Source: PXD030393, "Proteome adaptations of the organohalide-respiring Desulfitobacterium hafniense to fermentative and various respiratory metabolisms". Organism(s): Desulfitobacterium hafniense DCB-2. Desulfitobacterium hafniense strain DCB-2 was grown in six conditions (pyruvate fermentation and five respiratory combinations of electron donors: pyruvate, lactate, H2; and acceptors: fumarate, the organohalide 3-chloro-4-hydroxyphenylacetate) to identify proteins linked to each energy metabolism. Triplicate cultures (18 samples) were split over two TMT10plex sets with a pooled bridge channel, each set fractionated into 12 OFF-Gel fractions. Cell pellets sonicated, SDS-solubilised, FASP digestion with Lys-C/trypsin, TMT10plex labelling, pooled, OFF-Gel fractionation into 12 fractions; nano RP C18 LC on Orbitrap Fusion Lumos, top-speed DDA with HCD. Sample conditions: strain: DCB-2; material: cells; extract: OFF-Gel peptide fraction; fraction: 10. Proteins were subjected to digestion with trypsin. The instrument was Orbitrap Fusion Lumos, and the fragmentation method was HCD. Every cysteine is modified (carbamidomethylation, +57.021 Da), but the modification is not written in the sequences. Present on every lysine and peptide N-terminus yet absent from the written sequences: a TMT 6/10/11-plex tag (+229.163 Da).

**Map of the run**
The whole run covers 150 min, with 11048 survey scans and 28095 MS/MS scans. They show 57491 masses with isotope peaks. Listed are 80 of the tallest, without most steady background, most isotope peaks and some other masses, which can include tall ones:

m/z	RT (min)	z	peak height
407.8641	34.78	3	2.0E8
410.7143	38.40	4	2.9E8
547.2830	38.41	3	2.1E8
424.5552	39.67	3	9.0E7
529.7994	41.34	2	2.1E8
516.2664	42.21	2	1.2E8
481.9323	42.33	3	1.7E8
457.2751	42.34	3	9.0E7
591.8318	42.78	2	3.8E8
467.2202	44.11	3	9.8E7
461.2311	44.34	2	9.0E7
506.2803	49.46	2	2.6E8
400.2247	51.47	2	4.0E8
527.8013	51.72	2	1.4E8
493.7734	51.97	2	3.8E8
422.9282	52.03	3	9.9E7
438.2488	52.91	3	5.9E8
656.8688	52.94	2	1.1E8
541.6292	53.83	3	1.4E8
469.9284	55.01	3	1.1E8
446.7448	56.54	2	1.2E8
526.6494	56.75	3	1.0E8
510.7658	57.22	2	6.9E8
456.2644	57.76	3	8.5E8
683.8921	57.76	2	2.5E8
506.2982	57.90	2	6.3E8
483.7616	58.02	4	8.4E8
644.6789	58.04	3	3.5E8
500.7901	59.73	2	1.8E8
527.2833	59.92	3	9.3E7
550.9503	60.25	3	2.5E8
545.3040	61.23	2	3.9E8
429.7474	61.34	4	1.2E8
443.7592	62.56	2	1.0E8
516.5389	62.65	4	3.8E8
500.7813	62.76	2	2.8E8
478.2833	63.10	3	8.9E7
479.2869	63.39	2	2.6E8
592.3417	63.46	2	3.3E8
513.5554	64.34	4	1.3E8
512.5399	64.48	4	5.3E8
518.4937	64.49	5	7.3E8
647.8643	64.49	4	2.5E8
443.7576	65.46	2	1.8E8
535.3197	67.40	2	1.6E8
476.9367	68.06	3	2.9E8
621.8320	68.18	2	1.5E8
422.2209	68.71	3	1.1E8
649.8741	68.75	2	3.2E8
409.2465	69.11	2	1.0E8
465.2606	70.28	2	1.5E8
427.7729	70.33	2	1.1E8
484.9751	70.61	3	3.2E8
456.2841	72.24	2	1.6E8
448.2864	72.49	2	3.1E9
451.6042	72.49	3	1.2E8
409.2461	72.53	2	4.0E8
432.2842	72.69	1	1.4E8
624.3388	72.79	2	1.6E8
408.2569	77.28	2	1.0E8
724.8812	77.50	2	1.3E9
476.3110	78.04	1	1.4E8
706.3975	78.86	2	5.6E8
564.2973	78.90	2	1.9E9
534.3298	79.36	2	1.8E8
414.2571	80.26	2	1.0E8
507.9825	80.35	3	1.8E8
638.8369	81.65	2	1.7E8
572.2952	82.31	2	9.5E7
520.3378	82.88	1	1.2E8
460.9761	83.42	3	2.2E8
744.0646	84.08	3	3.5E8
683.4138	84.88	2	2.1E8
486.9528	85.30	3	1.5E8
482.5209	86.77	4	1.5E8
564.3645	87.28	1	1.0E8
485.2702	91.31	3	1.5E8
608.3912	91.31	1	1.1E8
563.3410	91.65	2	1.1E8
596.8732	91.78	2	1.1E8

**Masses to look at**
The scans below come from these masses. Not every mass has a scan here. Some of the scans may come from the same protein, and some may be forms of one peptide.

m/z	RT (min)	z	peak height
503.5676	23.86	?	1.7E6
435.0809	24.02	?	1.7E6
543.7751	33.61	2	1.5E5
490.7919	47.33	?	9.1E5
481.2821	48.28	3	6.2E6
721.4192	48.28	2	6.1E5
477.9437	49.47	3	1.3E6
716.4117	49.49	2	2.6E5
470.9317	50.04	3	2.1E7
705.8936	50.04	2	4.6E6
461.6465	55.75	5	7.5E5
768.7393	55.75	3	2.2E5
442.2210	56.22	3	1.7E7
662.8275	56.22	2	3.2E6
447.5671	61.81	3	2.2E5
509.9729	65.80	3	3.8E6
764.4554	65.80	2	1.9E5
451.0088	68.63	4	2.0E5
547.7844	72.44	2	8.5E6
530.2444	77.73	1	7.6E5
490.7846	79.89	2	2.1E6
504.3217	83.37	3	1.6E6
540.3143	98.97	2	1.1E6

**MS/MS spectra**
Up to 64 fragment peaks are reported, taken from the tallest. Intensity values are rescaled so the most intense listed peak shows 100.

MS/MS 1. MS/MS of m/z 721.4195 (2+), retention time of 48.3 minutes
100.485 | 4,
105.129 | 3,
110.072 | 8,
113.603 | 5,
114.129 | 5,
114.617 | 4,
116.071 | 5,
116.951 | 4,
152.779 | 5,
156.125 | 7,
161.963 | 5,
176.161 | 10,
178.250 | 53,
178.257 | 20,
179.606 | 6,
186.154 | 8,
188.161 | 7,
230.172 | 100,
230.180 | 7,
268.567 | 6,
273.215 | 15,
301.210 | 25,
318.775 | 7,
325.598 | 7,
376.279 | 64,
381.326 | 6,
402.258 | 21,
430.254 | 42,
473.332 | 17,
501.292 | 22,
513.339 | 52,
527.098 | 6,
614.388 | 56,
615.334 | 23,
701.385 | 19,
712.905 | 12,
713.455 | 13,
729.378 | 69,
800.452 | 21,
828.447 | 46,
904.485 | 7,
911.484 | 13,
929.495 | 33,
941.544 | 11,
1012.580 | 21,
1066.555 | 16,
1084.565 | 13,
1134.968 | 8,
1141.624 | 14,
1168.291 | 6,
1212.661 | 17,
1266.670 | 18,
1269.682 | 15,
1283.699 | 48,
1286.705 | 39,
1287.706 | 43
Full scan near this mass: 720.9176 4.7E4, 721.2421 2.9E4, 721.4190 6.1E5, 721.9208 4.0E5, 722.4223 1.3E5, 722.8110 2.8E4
Potential peptides: {"AEANNVTHK": "99%"}
Interpreted peaks: 230.172 intact tag, 729.378 b5, 376.279 y1, 614.388 y3, 513.339 y2, 828.447 b6, 430.254 b2, 929.495 b7, 301.210 b1, 615.334 b4, 501.292 b3, 1012.580 y7, 402.258 a2, 800.452 a6, 701.385 a5, 1066.555 b8, 273.215 a1, 1141.624 y8, 911.484 b7-H2O, 713.455 y4, 712.905 parent-NH3++, 941.544 y6, 110.072 immonium H

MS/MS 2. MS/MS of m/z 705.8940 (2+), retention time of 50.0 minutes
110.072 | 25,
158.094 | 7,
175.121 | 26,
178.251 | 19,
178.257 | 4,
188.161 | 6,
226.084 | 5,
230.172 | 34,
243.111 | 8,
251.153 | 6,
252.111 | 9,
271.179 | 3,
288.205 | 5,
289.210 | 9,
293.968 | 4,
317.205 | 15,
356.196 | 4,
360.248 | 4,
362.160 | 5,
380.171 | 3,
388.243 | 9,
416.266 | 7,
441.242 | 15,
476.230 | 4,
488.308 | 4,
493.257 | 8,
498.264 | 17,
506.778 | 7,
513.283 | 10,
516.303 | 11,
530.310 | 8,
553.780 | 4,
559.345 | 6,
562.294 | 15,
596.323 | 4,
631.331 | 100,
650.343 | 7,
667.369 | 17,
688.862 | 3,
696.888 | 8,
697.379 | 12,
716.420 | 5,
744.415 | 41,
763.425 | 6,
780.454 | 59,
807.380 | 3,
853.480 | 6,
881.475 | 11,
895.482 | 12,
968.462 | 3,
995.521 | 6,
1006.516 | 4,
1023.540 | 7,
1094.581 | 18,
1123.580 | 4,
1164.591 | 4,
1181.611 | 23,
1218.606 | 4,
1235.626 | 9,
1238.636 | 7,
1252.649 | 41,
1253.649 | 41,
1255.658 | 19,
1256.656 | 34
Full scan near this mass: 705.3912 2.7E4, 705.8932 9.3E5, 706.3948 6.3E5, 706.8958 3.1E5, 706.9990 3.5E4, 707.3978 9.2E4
Potential peptides: {"SAQDIHNQIR": "99%"}
Interpreted peaks: 631.331 b4, 780.454 y6, 744.415 b5, 230.172 intact tag, 175.121 y1, 110.072 immonium H, 1094.581 y9, 498.264 b7++, 667.369 y5, 562.294 b8++, 441.242 b6++, 317.205 b1, 895.482 y7, 697.379 parent-NH3++, 881.475 b6, 516.303 b3, 513.283 y4-NH3, 388.243 b2, 252.111 int HN, 289.210 a1, 493.257 int IHNQ, 696.888 parent-H2O++, 530.310 y4, 243.111 int NQ, 1023.540 y8, 416.266 y3, 650.343 y5-NH3, 158.094 y1-NH3, 251.153 int IH, 853.480 a6, 995.521 b7, 763.425 y6-NH3, 288.205 y2, 716.420 a5, 488.308 a3, 360.248 a2, 1123.580 b8, 356.196 int NQI, 553.780 b8-NH3++, 1006.516 y8-NH3, 380.171 int HNQ, 271.179 y2-NH3

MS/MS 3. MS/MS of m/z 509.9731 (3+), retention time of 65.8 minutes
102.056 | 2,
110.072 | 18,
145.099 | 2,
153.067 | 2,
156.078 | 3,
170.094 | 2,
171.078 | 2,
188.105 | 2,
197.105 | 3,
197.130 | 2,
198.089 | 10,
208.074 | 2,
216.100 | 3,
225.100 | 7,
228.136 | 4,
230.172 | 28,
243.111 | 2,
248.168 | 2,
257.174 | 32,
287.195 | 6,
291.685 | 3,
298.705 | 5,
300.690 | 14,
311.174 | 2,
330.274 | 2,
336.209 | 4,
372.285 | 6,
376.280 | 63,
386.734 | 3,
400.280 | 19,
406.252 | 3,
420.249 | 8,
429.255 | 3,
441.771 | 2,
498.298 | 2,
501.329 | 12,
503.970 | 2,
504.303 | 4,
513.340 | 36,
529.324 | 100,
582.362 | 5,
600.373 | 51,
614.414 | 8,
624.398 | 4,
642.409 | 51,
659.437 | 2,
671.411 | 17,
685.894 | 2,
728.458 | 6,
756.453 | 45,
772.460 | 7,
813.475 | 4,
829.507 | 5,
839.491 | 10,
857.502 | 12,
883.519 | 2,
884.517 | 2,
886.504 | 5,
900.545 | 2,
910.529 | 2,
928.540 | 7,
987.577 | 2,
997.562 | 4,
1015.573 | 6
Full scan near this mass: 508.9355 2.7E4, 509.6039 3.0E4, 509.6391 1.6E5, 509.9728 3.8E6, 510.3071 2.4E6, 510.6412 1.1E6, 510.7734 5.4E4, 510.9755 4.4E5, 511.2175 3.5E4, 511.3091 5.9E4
Potential peptides: {"GLEINTASHK": "99%"}
Interpreted peaks: 529.324 b3, 376.280 y1, 600.373 y3, 642.409 b4, 756.453 b5, 513.340 y2, 257.174 y2++, 230.172 intact tag, 400.280 b2, 110.072 immonium H, 671.411 y4, 300.690 y3++, 857.502 b6, 501.329 a3, 839.491 b6-H2O, 198.089 int NT-H2O, 614.414 a4, 772.460 y5, 928.540 b7, 225.100 int SH, 372.285 a2, 287.195 b1, 728.458 a5, 1015.573 b8, 829.507 a6, 886.504 y6, 582.362 y3-H2O, 504.303 parent-NH3+++, 336.209 y4++, 228.136 int IN, 624.398 b4-H2O, 997.562 b8-H2O, 197.105 int SH-CO, 216.100 int NT, 291.685 y3-H2O++, 386.734 y5++, 900.545 a7, 910.529 b7-H2O, 987.577 a8, 503.970 parent-H2O+++, 188.105 int NT-CO, 102.056 immonium E

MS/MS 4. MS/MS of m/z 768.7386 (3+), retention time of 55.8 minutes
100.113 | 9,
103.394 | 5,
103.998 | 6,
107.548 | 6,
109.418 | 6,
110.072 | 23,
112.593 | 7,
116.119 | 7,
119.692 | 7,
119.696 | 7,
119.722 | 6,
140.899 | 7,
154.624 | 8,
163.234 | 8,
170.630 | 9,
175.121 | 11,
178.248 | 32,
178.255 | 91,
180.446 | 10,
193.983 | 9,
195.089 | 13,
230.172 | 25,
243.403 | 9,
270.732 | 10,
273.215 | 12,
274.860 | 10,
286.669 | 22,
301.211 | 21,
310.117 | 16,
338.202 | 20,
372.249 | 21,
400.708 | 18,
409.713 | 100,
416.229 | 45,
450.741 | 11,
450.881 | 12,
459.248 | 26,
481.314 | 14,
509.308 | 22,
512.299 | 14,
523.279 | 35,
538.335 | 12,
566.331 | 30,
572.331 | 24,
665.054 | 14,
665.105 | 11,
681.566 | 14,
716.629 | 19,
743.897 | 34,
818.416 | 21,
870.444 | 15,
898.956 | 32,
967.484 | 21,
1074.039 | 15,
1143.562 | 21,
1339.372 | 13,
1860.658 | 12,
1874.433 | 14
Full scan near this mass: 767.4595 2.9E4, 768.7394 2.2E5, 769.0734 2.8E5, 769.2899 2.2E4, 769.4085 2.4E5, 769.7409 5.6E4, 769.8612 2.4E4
Potential peptides: {"AAHGHDVAGVFTQPDRPSGR": "99%"}
Interpreted peaks: 409.713 b6++, 416.229 y4, 523.279 b9++, 743.897 y14++, 566.331 b4, 459.248 b7++, 230.172 intact tag, 572.331 y5, 110.072 immonium H, 509.308 b3, 286.669 y5++, 818.416 b6, 1143.562 y10-NH3, 301.211 b1, 372.249 b2, 400.708 b6-H2O++, 310.117 int GHD, 481.314 a3, 195.089 int HG, 273.215 a1, 538.335 a4, 175.121 y1

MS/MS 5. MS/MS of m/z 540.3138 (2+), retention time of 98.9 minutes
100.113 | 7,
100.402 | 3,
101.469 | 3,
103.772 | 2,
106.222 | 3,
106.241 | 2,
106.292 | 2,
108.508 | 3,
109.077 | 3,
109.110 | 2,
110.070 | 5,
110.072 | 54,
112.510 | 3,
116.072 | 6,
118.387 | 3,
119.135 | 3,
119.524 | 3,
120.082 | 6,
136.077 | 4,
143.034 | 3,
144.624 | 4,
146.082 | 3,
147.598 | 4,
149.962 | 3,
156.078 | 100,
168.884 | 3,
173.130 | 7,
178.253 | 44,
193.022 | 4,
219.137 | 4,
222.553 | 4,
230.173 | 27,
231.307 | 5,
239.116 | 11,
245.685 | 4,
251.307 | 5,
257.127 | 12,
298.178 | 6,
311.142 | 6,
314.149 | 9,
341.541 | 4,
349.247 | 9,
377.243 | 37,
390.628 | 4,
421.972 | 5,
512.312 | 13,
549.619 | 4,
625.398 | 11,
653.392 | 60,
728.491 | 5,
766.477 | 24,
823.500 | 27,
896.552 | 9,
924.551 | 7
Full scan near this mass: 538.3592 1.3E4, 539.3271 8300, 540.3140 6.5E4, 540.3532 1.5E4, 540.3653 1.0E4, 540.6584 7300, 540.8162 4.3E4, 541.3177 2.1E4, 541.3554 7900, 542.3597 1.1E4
Potential peptides: {"FYLLGTH": "90%"}
Interpreted peaks: 156.078 y1, 653.392 b3, 110.072 immonium H, 377.243 b1, 823.500 b5, 230.173 intact tag, 766.477 b4, 512.312 a2, 257.127 y2, 625.398 a3, 239.116 y2-H2O, 896.552 a6, 349.247 a1, 314.149 y3, 924.551 b6, 120.082 immonium F, 136.077 immonium Y

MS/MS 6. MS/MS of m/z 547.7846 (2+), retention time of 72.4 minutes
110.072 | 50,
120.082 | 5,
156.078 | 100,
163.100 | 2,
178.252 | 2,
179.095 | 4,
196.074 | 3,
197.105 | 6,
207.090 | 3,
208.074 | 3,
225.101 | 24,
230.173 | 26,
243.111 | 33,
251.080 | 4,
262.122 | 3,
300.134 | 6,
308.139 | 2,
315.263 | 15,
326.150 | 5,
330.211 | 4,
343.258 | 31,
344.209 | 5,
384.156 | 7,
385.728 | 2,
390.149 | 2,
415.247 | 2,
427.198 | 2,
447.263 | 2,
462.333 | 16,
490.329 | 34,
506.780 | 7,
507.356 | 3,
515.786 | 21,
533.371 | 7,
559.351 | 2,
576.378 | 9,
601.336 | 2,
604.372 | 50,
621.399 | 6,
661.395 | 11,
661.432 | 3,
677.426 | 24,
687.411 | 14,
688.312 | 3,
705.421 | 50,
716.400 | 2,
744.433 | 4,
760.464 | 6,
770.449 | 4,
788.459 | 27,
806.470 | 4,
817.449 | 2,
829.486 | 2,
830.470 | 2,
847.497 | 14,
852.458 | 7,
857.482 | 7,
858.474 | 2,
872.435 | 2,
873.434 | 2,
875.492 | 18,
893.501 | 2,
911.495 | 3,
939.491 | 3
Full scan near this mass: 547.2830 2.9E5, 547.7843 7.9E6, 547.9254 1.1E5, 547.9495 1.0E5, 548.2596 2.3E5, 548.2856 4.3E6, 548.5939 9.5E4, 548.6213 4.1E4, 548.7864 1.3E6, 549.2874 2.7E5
Potential peptides: {"LFNTM(+15.99)SH": "99%"}
Interpreted peaks: 156.078 y1, 110.072 immonium H, 705.421 b4, 604.372 b3, 490.329 b2, 243.111 y2, 343.258 b1, 788.459 b5-CH4SO, 230.173 intact tag, 225.101 y2-H2O, 677.426 a4, 515.786 parent-CH4SO++, 875.492 b6-CH4SO, 462.333 a2, 315.263 a1, 687.411 b4-H2O, 576.378 a3, 852.458 b5, 326.150 y3-CH4SO, 120.082 immonium F, 939.491 b6, 262.122 int FN, 911.495 a6, 688.312 y6-CH4SO, 427.198 y4-CH4SO, 390.149 y3

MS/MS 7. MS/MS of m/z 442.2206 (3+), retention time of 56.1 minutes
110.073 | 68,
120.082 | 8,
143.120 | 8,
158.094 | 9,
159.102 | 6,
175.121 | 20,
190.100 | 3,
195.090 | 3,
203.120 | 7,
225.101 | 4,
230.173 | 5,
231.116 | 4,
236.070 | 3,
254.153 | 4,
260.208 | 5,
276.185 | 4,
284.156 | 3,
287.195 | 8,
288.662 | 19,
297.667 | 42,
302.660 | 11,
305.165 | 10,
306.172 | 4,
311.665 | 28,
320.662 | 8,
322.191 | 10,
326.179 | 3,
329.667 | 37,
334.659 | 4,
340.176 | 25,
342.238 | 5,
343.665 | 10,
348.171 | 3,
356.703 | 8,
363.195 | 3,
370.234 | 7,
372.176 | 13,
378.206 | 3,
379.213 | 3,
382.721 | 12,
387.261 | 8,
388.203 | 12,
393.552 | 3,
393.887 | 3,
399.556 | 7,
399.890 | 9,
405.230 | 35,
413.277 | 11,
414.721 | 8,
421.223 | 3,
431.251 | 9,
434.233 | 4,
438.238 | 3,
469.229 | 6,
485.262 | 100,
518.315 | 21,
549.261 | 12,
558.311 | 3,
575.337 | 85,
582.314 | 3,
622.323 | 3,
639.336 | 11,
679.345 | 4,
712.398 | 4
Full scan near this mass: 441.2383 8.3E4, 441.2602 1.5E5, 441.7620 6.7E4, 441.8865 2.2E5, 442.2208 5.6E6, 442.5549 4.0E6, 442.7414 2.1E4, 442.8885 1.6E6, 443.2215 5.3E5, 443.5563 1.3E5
Potential peptides: {"GM(+15.99)DHGIM(+15.99)FR": "99%"}
Interpreted peaks: 485.262 b3-CH4SO, 575.337 y5-CH4SO, 110.073 immonium H, 405.230 y3-CH4SO, 518.315 y4-CH4SO, 175.121 y1, 372.176 b5++, 549.261 b3, 639.336 y5, 305.165 y2-NH3, 322.191 y2, 343.665 b4++, 158.094 y1-NH3, 287.195 b1, 120.082 immonium F, 370.234 b2-CH4SO, 469.229 y3, 230.173 intact tag, 679.345 b5-CH4SO, 712.398 y6-CH4SO, 334.659 b4-H2O++, 434.233 b2, 622.323 b4-CH4SO, 582.314 y4

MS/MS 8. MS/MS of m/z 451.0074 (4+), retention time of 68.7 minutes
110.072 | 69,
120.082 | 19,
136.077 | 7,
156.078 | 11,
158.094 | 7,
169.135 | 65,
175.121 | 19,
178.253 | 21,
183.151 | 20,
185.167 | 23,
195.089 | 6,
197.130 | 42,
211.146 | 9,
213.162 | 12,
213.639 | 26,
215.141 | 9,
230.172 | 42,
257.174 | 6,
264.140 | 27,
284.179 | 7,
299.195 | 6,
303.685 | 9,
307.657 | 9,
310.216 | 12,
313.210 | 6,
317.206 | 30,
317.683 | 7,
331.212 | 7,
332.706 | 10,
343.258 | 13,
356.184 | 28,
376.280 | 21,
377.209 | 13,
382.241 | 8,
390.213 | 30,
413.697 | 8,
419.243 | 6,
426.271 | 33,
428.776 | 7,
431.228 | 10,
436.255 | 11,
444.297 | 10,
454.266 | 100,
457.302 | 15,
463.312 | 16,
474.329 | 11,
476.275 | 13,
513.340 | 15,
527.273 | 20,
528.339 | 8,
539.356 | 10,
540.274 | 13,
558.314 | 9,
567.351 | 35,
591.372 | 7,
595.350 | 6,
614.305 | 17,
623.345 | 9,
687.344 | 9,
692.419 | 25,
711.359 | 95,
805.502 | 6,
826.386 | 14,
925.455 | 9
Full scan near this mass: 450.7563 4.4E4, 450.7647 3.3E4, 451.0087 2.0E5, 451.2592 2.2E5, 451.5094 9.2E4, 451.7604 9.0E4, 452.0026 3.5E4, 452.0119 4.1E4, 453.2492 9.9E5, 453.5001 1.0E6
Potential peptides: {"SHLPVIVDPSHGTGR": "99%"}
Interpreted peaks: 454.266 b2, 711.359 y7, 110.072 immonium H, 169.135 int PV-CO, 197.130 int PV, 230.172 intact tag, 567.351 b3, 426.271 a2, 390.213 y4, 317.206 b1, 356.184 y7++, 264.140 y5++, 185.167 int VI-CO, 183.151 int LP-CO, 527.273 y5, 175.121 y1, 614.305 y6, 826.386 y8, 213.162 int VI, 310.216 int LPV, 436.255 b2-H2O, 332.706 b4++, 539.356 a3, 307.657 y6++, 925.455 y9, 211.146 int LP, 413.697 y8++, 382.241 b5++, 158.094 y1-NH3, 284.179 b3++, 195.089 int HG

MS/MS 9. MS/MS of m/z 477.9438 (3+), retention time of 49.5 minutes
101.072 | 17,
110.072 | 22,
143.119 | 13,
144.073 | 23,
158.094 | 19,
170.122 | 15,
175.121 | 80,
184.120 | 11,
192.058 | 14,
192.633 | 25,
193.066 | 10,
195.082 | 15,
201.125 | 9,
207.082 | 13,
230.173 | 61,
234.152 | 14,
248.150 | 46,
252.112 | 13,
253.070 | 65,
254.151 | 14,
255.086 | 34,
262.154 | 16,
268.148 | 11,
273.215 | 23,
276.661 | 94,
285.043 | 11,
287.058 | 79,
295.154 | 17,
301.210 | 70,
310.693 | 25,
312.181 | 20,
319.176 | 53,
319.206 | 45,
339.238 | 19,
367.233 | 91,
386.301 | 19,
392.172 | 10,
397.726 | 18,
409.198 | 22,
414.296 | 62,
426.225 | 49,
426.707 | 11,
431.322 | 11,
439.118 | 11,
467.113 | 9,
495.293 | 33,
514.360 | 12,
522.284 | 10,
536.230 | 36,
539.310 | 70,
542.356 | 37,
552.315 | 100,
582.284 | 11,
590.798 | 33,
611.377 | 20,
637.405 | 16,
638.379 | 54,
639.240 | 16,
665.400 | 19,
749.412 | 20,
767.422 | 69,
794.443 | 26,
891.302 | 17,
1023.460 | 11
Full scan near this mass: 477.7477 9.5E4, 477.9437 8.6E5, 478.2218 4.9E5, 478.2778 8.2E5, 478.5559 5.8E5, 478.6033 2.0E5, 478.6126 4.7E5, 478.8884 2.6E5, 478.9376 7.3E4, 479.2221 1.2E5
Potential peptides: {"HQGIEVINHR": "99%"}
Interpreted peaks: 552.315 b3, 276.661 b3++, 367.233 b1, 175.121 y1, 539.310 y4, 767.422 y6, 230.173 intact tag, 638.379 y5, 426.225 y3, 248.150 b2++, 495.293 b2, 794.443 b5, 409.198 y3-NH3, 110.072 immonium H, 749.412 y6-H2O, 312.181 y2, 665.400 b4, 158.094 y1-NH3, 339.238 a1, 397.726 b5++, 295.154 y2-NH3, 101.072 immonium Q, 637.405 a4, 252.112 int NH, 268.148 b3-NH3++, 184.120 b1++, 522.284 y4-NH3

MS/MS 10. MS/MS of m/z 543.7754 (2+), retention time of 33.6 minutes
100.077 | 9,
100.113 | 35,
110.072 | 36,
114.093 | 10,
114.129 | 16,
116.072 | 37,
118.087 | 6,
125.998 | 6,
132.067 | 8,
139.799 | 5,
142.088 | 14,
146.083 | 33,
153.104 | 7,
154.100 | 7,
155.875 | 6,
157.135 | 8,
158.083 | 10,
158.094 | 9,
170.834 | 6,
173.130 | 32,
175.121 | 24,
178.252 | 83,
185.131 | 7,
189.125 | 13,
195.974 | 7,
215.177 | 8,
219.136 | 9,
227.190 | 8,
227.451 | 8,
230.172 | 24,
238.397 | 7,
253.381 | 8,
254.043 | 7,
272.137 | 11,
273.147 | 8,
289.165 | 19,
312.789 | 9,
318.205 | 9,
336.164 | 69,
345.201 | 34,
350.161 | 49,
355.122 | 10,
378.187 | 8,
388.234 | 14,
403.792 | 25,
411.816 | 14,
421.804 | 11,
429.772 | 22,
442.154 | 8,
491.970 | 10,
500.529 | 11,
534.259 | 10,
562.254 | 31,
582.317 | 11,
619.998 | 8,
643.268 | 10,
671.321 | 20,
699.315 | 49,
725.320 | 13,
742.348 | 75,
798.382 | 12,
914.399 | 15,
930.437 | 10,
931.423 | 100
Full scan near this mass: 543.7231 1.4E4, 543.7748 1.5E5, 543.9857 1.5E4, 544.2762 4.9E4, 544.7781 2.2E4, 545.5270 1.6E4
Potential peptides: {"DCGHVGGR": "99%"}
Interpreted peaks: 742.348 y7, 699.315 b4, 350.161 b4++, 110.072 immonium H, 345.201 b1, 562.254 b3, 175.121 y1, 230.172 intact tag, 671.321 a4, 289.165 y3, 388.234 y4, 725.320 y7-NH3, 798.382 b5, 582.317 y6, 272.137 y3-NH3, 355.122 int CGH, 534.259 a3, 158.094 y1-NH3

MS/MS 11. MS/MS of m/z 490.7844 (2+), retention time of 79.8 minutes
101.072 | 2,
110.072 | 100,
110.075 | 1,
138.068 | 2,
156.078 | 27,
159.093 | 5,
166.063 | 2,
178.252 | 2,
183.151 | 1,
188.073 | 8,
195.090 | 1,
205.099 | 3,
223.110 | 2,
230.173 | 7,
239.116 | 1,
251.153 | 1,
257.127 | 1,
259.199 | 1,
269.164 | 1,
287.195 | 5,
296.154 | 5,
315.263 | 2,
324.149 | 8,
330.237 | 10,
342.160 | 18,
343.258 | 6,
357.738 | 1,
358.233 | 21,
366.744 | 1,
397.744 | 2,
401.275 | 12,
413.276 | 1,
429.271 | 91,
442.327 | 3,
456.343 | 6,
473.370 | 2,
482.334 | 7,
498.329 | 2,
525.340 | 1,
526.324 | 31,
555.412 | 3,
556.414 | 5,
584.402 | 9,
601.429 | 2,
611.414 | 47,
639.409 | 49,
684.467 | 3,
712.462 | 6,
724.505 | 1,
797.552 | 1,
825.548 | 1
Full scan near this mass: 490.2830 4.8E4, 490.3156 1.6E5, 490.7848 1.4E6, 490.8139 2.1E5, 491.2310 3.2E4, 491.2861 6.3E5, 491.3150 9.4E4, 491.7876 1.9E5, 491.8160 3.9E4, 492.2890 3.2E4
Potential peptides: {"GAAPIHW": "98%"}
Interpreted peaks: 110.072 immonium H, 429.271 b3, 639.409 b5, 611.414 a5, 526.324 b4, 358.233 b2, 342.160 y2, 401.275 a3, 330.237 a2, 324.149 y2-H2O, 230.173 intact tag, 287.195 b1, 159.093 immonium W, 205.099 y1, 498.329 a4, 251.153 int IH, 259.199 a1

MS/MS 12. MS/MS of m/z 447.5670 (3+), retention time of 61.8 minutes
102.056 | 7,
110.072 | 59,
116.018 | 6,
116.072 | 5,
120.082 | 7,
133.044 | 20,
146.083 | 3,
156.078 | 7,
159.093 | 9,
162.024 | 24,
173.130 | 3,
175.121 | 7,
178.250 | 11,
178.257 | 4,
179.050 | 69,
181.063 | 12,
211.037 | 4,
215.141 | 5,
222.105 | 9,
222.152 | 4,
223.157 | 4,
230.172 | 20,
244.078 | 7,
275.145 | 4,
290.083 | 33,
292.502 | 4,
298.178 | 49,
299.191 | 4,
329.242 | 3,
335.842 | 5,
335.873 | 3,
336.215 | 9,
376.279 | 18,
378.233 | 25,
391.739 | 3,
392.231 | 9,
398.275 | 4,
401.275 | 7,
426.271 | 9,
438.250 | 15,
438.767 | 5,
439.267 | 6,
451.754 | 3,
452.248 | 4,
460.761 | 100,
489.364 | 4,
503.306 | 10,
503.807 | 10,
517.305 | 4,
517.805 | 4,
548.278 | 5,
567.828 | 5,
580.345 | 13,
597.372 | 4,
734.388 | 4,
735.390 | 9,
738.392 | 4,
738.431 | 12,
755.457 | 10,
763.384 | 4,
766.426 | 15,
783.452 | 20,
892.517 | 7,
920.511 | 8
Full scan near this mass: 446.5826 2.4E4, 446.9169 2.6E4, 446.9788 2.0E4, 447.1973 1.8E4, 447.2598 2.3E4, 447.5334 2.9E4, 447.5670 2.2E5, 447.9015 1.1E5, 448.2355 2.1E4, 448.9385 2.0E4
Potential peptides: {"GRPGWHIEC": "99%"}
Interpreted peaks: 460.761 b6++, 179.050 y1, 110.072 immonium H, 290.083 y2-H2O, 783.452 b5, 230.172 intact tag, 133.044 immonium C(cam), 766.426 b5-NH3, 580.345 b4-NH3, 755.457 a5, 426.271 b2-NH3, 159.093 immonium W, 392.231 b5++, 920.511 b6, 892.517 a6, 102.056 immonium E, 452.248 b6-NH3++, 517.805 b7++ M+1, 299.191 b4++, 597.372 b4, 222.152 b2++, 517.305 b7++, 451.754 b6-H2O++

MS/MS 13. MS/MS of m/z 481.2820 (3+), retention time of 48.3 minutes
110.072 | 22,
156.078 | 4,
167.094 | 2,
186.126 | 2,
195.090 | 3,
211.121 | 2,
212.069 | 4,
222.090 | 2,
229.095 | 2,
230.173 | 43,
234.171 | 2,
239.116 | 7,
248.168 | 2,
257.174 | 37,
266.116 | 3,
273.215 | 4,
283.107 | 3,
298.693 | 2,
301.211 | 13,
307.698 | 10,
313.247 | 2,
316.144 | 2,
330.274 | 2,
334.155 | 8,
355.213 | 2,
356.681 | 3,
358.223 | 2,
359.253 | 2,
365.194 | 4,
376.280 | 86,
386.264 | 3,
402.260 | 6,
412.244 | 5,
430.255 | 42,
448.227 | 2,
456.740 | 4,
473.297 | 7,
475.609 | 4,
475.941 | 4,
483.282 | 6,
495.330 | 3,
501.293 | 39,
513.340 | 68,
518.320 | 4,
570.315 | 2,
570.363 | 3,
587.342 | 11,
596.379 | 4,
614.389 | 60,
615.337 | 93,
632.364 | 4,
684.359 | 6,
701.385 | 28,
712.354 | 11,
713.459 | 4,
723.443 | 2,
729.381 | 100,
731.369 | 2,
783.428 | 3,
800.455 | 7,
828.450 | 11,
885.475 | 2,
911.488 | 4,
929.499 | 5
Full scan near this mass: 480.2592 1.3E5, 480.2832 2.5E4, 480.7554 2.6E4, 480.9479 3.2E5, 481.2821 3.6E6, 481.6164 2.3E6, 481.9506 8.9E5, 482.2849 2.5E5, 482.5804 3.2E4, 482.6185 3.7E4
Same neutral mass as scan 1, at another charge and at about the same time. The peaks in common include that scan's b4, b5, b6, b7, y1, y2, y3 and y4.
Potential peptides: {"AEANNVTHK": "99%"}
Interpreted peaks: 729.381 b5, 615.337 b4, 376.280 y1, 513.340 y2, 614.389 y3, 230.173 intact tag, 430.255 b2, 501.293 b3, 257.174 y2++, 701.385 a5, 110.072 immonium H, 301.211 b1, 712.354 b5-NH3, 828.450 b6, 587.342 a4, 307.698 y3++, 473.297 a3, 239.116 int TH, 800.455 a6, 402.260 a2, 483.282 b3-H2O, 929.499 b7, 412.244 b2-H2O, 596.379 y3-H2O, 273.215 a1, 713.459 y4, 911.488 b7-H2O, 475.941 parent-NH3+++ M+1, 475.609 parent-NH3+++, 495.330 y2-H2O, 229.095 int NN, 359.253 y1-NH3, 298.693 y3-H2O++, 211.121 int TH-CO

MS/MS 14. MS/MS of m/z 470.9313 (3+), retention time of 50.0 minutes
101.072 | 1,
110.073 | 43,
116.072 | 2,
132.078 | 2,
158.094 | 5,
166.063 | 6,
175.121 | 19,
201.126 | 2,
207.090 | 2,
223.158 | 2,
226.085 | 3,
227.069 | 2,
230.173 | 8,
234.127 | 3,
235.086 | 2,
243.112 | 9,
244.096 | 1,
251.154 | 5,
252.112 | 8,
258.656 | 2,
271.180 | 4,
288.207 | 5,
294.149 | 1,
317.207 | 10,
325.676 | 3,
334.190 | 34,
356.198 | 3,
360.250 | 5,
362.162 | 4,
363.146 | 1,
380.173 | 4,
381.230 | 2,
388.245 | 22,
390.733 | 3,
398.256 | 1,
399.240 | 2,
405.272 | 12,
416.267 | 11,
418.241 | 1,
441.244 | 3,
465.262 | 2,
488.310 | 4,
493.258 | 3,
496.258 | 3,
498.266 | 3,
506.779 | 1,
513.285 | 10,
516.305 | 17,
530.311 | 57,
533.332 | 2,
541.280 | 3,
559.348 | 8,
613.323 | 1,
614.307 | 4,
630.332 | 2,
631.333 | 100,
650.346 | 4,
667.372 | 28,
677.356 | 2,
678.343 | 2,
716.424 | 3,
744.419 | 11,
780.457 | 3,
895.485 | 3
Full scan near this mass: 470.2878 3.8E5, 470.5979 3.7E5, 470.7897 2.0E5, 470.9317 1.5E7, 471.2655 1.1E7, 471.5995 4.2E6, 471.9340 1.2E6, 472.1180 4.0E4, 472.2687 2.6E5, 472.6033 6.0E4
Same neutral mass as scan 2, in a different charge state and at about the same time. Recurring here: scan 2's b7++, y1, y2, y3, y4, y5, y6 and y7.
Potential peptides: {"SAQDIHNQIR": "99%"}
Interpreted peaks: 631.333 b4, 530.311 y4, 110.073 immonium H, 334.190 y5++, 667.372 y5, 388.245 b2, 175.121 y1, 516.305 b3, 416.267 y3, 744.419 b5, 317.207 b1, 513.285 y4-NH3, 243.112 int NQ, 230.173 intact tag, 252.112 int HN, 251.154 int IH, 360.250 a2, 288.207 y2, 158.094 y1-NH3, 271.180 y2-NH3, 650.346 y5-NH3, 488.310 a3, 380.173 int HNQ, 614.307 b4-NH3, 325.676 y5-NH3++, 390.733 y6++, 780.457 y6, 493.258 int IHNQ, 716.424 a5, 498.266 b7++, 441.244 b6++, 895.485 y7, 356.198 int NQI, 223.158 int IH-CO, 399.240 y3-NH3, 465.262 parent-NH3+++, 613.323 b4-H2O, 398.256 y3-H2O, 244.096 int QD, 101.072 immonium Q

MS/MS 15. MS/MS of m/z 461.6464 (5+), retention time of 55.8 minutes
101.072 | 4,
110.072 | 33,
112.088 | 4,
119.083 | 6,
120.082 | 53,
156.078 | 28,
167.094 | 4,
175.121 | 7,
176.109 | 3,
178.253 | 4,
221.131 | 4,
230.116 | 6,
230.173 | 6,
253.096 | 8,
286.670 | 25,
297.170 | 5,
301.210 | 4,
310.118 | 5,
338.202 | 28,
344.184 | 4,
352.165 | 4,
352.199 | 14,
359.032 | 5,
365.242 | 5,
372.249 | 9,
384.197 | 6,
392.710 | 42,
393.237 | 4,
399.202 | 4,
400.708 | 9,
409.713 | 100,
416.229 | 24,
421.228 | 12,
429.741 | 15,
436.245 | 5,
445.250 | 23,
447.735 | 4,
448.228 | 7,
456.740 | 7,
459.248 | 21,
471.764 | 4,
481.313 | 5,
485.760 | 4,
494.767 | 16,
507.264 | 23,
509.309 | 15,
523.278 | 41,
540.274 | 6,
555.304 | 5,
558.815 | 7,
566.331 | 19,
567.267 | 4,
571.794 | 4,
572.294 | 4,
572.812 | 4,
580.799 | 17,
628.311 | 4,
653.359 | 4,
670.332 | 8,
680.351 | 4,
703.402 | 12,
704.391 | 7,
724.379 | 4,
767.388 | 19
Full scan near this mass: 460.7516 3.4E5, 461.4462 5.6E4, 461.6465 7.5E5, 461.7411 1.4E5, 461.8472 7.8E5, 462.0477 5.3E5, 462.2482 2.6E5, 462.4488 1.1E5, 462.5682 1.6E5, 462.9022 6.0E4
The same neutral mass as scan 4, at another charge and at about the same time. Recurring here: scan 4's b3, b4, b6++, b7++, b9++, y1, y4 and y5++.
Potential peptides: {"AAHGHDVAGVFTQPDRPSGR": "99%"}
Interpreted peaks: 409.713 b6++, 120.082 immonium F, 392.710 y7++, 523.278 b9++, 110.072 immonium H, 286.670 y5++, 416.229 y4, 507.264 y9++, 459.248 b7++, 767.388 y7-NH3, 566.331 b4, 580.799 y10++, 494.767 b8++, 509.309 b3, 352.199 b5++, 372.249 b2, 400.708 b6-H2O++, 253.096 int HD, 670.332 y6-NH3, 448.228 y8-NH3++, 456.740 y8++, 175.121 y1, 384.197 y7-NH3++, 230.116 int TQ, 230.173 intact tag, 310.118 int GHD, 481.313 a3, 555.304 y5-NH3, 447.735 y8-H2O++, 301.210 b1, 572.294 y10-H2O++ M+1, 485.760 b8-H2O++, 571.794 y10-H2O++, 352.165 int HDV, 101.072 immonium Q, 399.202 y4-NH3, 572.812 b10++, 344.184 y6++, 112.088 immonium R-NH3

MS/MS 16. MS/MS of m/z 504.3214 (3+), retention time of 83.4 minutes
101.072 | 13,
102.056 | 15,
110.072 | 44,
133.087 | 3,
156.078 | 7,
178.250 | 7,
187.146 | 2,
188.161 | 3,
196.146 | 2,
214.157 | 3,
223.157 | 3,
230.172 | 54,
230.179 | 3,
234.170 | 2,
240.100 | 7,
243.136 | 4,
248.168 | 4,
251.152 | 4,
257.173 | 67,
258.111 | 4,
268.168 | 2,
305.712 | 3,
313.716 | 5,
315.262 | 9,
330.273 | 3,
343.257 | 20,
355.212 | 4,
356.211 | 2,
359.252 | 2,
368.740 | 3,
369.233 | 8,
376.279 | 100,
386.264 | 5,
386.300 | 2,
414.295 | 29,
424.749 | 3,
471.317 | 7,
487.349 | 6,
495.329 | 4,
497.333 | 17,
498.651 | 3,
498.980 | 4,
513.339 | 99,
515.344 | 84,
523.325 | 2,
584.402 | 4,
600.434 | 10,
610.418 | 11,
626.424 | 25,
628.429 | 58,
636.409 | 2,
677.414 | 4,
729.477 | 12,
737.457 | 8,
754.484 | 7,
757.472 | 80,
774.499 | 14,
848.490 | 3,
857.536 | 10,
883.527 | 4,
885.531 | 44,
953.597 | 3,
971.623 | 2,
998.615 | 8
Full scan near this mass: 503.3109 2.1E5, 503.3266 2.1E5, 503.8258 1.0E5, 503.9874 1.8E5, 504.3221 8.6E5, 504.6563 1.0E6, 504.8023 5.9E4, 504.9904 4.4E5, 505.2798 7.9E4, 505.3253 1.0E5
Potential peptides: {"IATLEQLHK": "99%"}
Interpreted peaks: 376.279 y1, 513.339 y2, 515.344 b3, 757.472 b5, 257.173 y2++, 628.429 b4, 230.172 intact tag, 885.531 b6, 110.072 immonium H, 414.295 b2, 626.424 y3, 343.257 b1, 497.333 b3-H2O, 102.056 immonium E, 101.072 immonium Q, 729.477 a5, 610.418 b4-H2O, 857.536 a6, 600.434 a4, 315.262 a1, 369.233 y4-NH3++, 998.615 b7, 737.457 y4-NH3, 240.100 int EQ-H2O, 754.484 y4, 487.349 a3, 313.716 y3++, 883.527 y5, 495.329 y2-H2O, 251.152 int LH, 243.136 int LE, 258.111 int EQ, 223.157 int LH-CO, 498.651 parent-NH3+++, 359.252 y1-NH3, 386.300 a2

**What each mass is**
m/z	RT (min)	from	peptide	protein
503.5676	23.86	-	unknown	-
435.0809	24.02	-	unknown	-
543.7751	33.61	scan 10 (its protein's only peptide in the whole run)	DCGHVGGR	Small acid-soluble spore protein alpha/beta type (B8FYS7) (rests on one peptide)
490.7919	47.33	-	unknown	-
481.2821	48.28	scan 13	AEANNVTHK	Basic membrane lipoprotein (B8FSS9)
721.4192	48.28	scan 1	AEANNVTHK	Basic membrane lipoprotein (B8FSS9)
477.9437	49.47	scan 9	HQGIEVINHR	Stage 0 sporulation protein A homolog (B8FP56)
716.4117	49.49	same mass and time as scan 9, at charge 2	HQGIEVINHR	Stage 0 sporulation protein A homolog (B8FP56)
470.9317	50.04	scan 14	SAQDIHNQIR	fmt
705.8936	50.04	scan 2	SAQDIHNQIR	fmt
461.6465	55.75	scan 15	AAHGHDVAGVFTQPDRPSGR	fmt
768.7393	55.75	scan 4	AAHGHDVAGVFTQPDRPSGR	fmt
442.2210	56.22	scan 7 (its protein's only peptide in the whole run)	GM(+15.99)DHGIM(+15.99)FR	Substrate-binding region of ABC-type glycine betaine transport system (B8FXA7) (rests on one peptide)
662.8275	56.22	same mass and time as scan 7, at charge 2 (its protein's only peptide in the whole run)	GM(+15.99)DHGIM(+15.99)FR	Substrate-binding region of ABC-type glycine betaine transport system (B8FXA7) (rests on one peptide)
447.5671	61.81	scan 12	GRPGWHIEC	cysS
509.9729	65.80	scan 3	GLEINTASHK	Stage 0 sporulation protein A homolog (B8FP56)
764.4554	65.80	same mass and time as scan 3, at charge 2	GLEINTASHK	Stage 0 sporulation protein A homolog (B8FP56)
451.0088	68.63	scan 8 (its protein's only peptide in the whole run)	SHLPVIVDPSHGTGR	Phospho-2-dehydro-3-deoxyheptonate aldolase (B8FPI0) (rests on one peptide)
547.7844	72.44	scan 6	LFNTM(+15.99)SH	cysS
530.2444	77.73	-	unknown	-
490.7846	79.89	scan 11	GAAPIHW	fmt
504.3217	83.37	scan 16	IATLEQLHK	fmt
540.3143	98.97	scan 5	FYLLGTH	cysS

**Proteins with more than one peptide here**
- Scans 2, 4, 11, 14, 15 and 16: 4 peptides of Methionyl-tRNA formyltransferase (fmt, B8FS80). These scans cover residues 20-39, 116-122, 177-185 and 215-224 of its 320 residues.
- Scans 3 and 9: 2 peptides of Stage 0 sporulation protein A homolog (Dhaf_1529, B8FP56). These scans cover residues 126-145 of its 228 residues.
- Scans 5, 6 and 12: 3 peptides of Cysteine--tRNA ligase (cysS, B8G1U2). These scans cover residues 5-11, 201-209 and 292-298 of its 477 residues.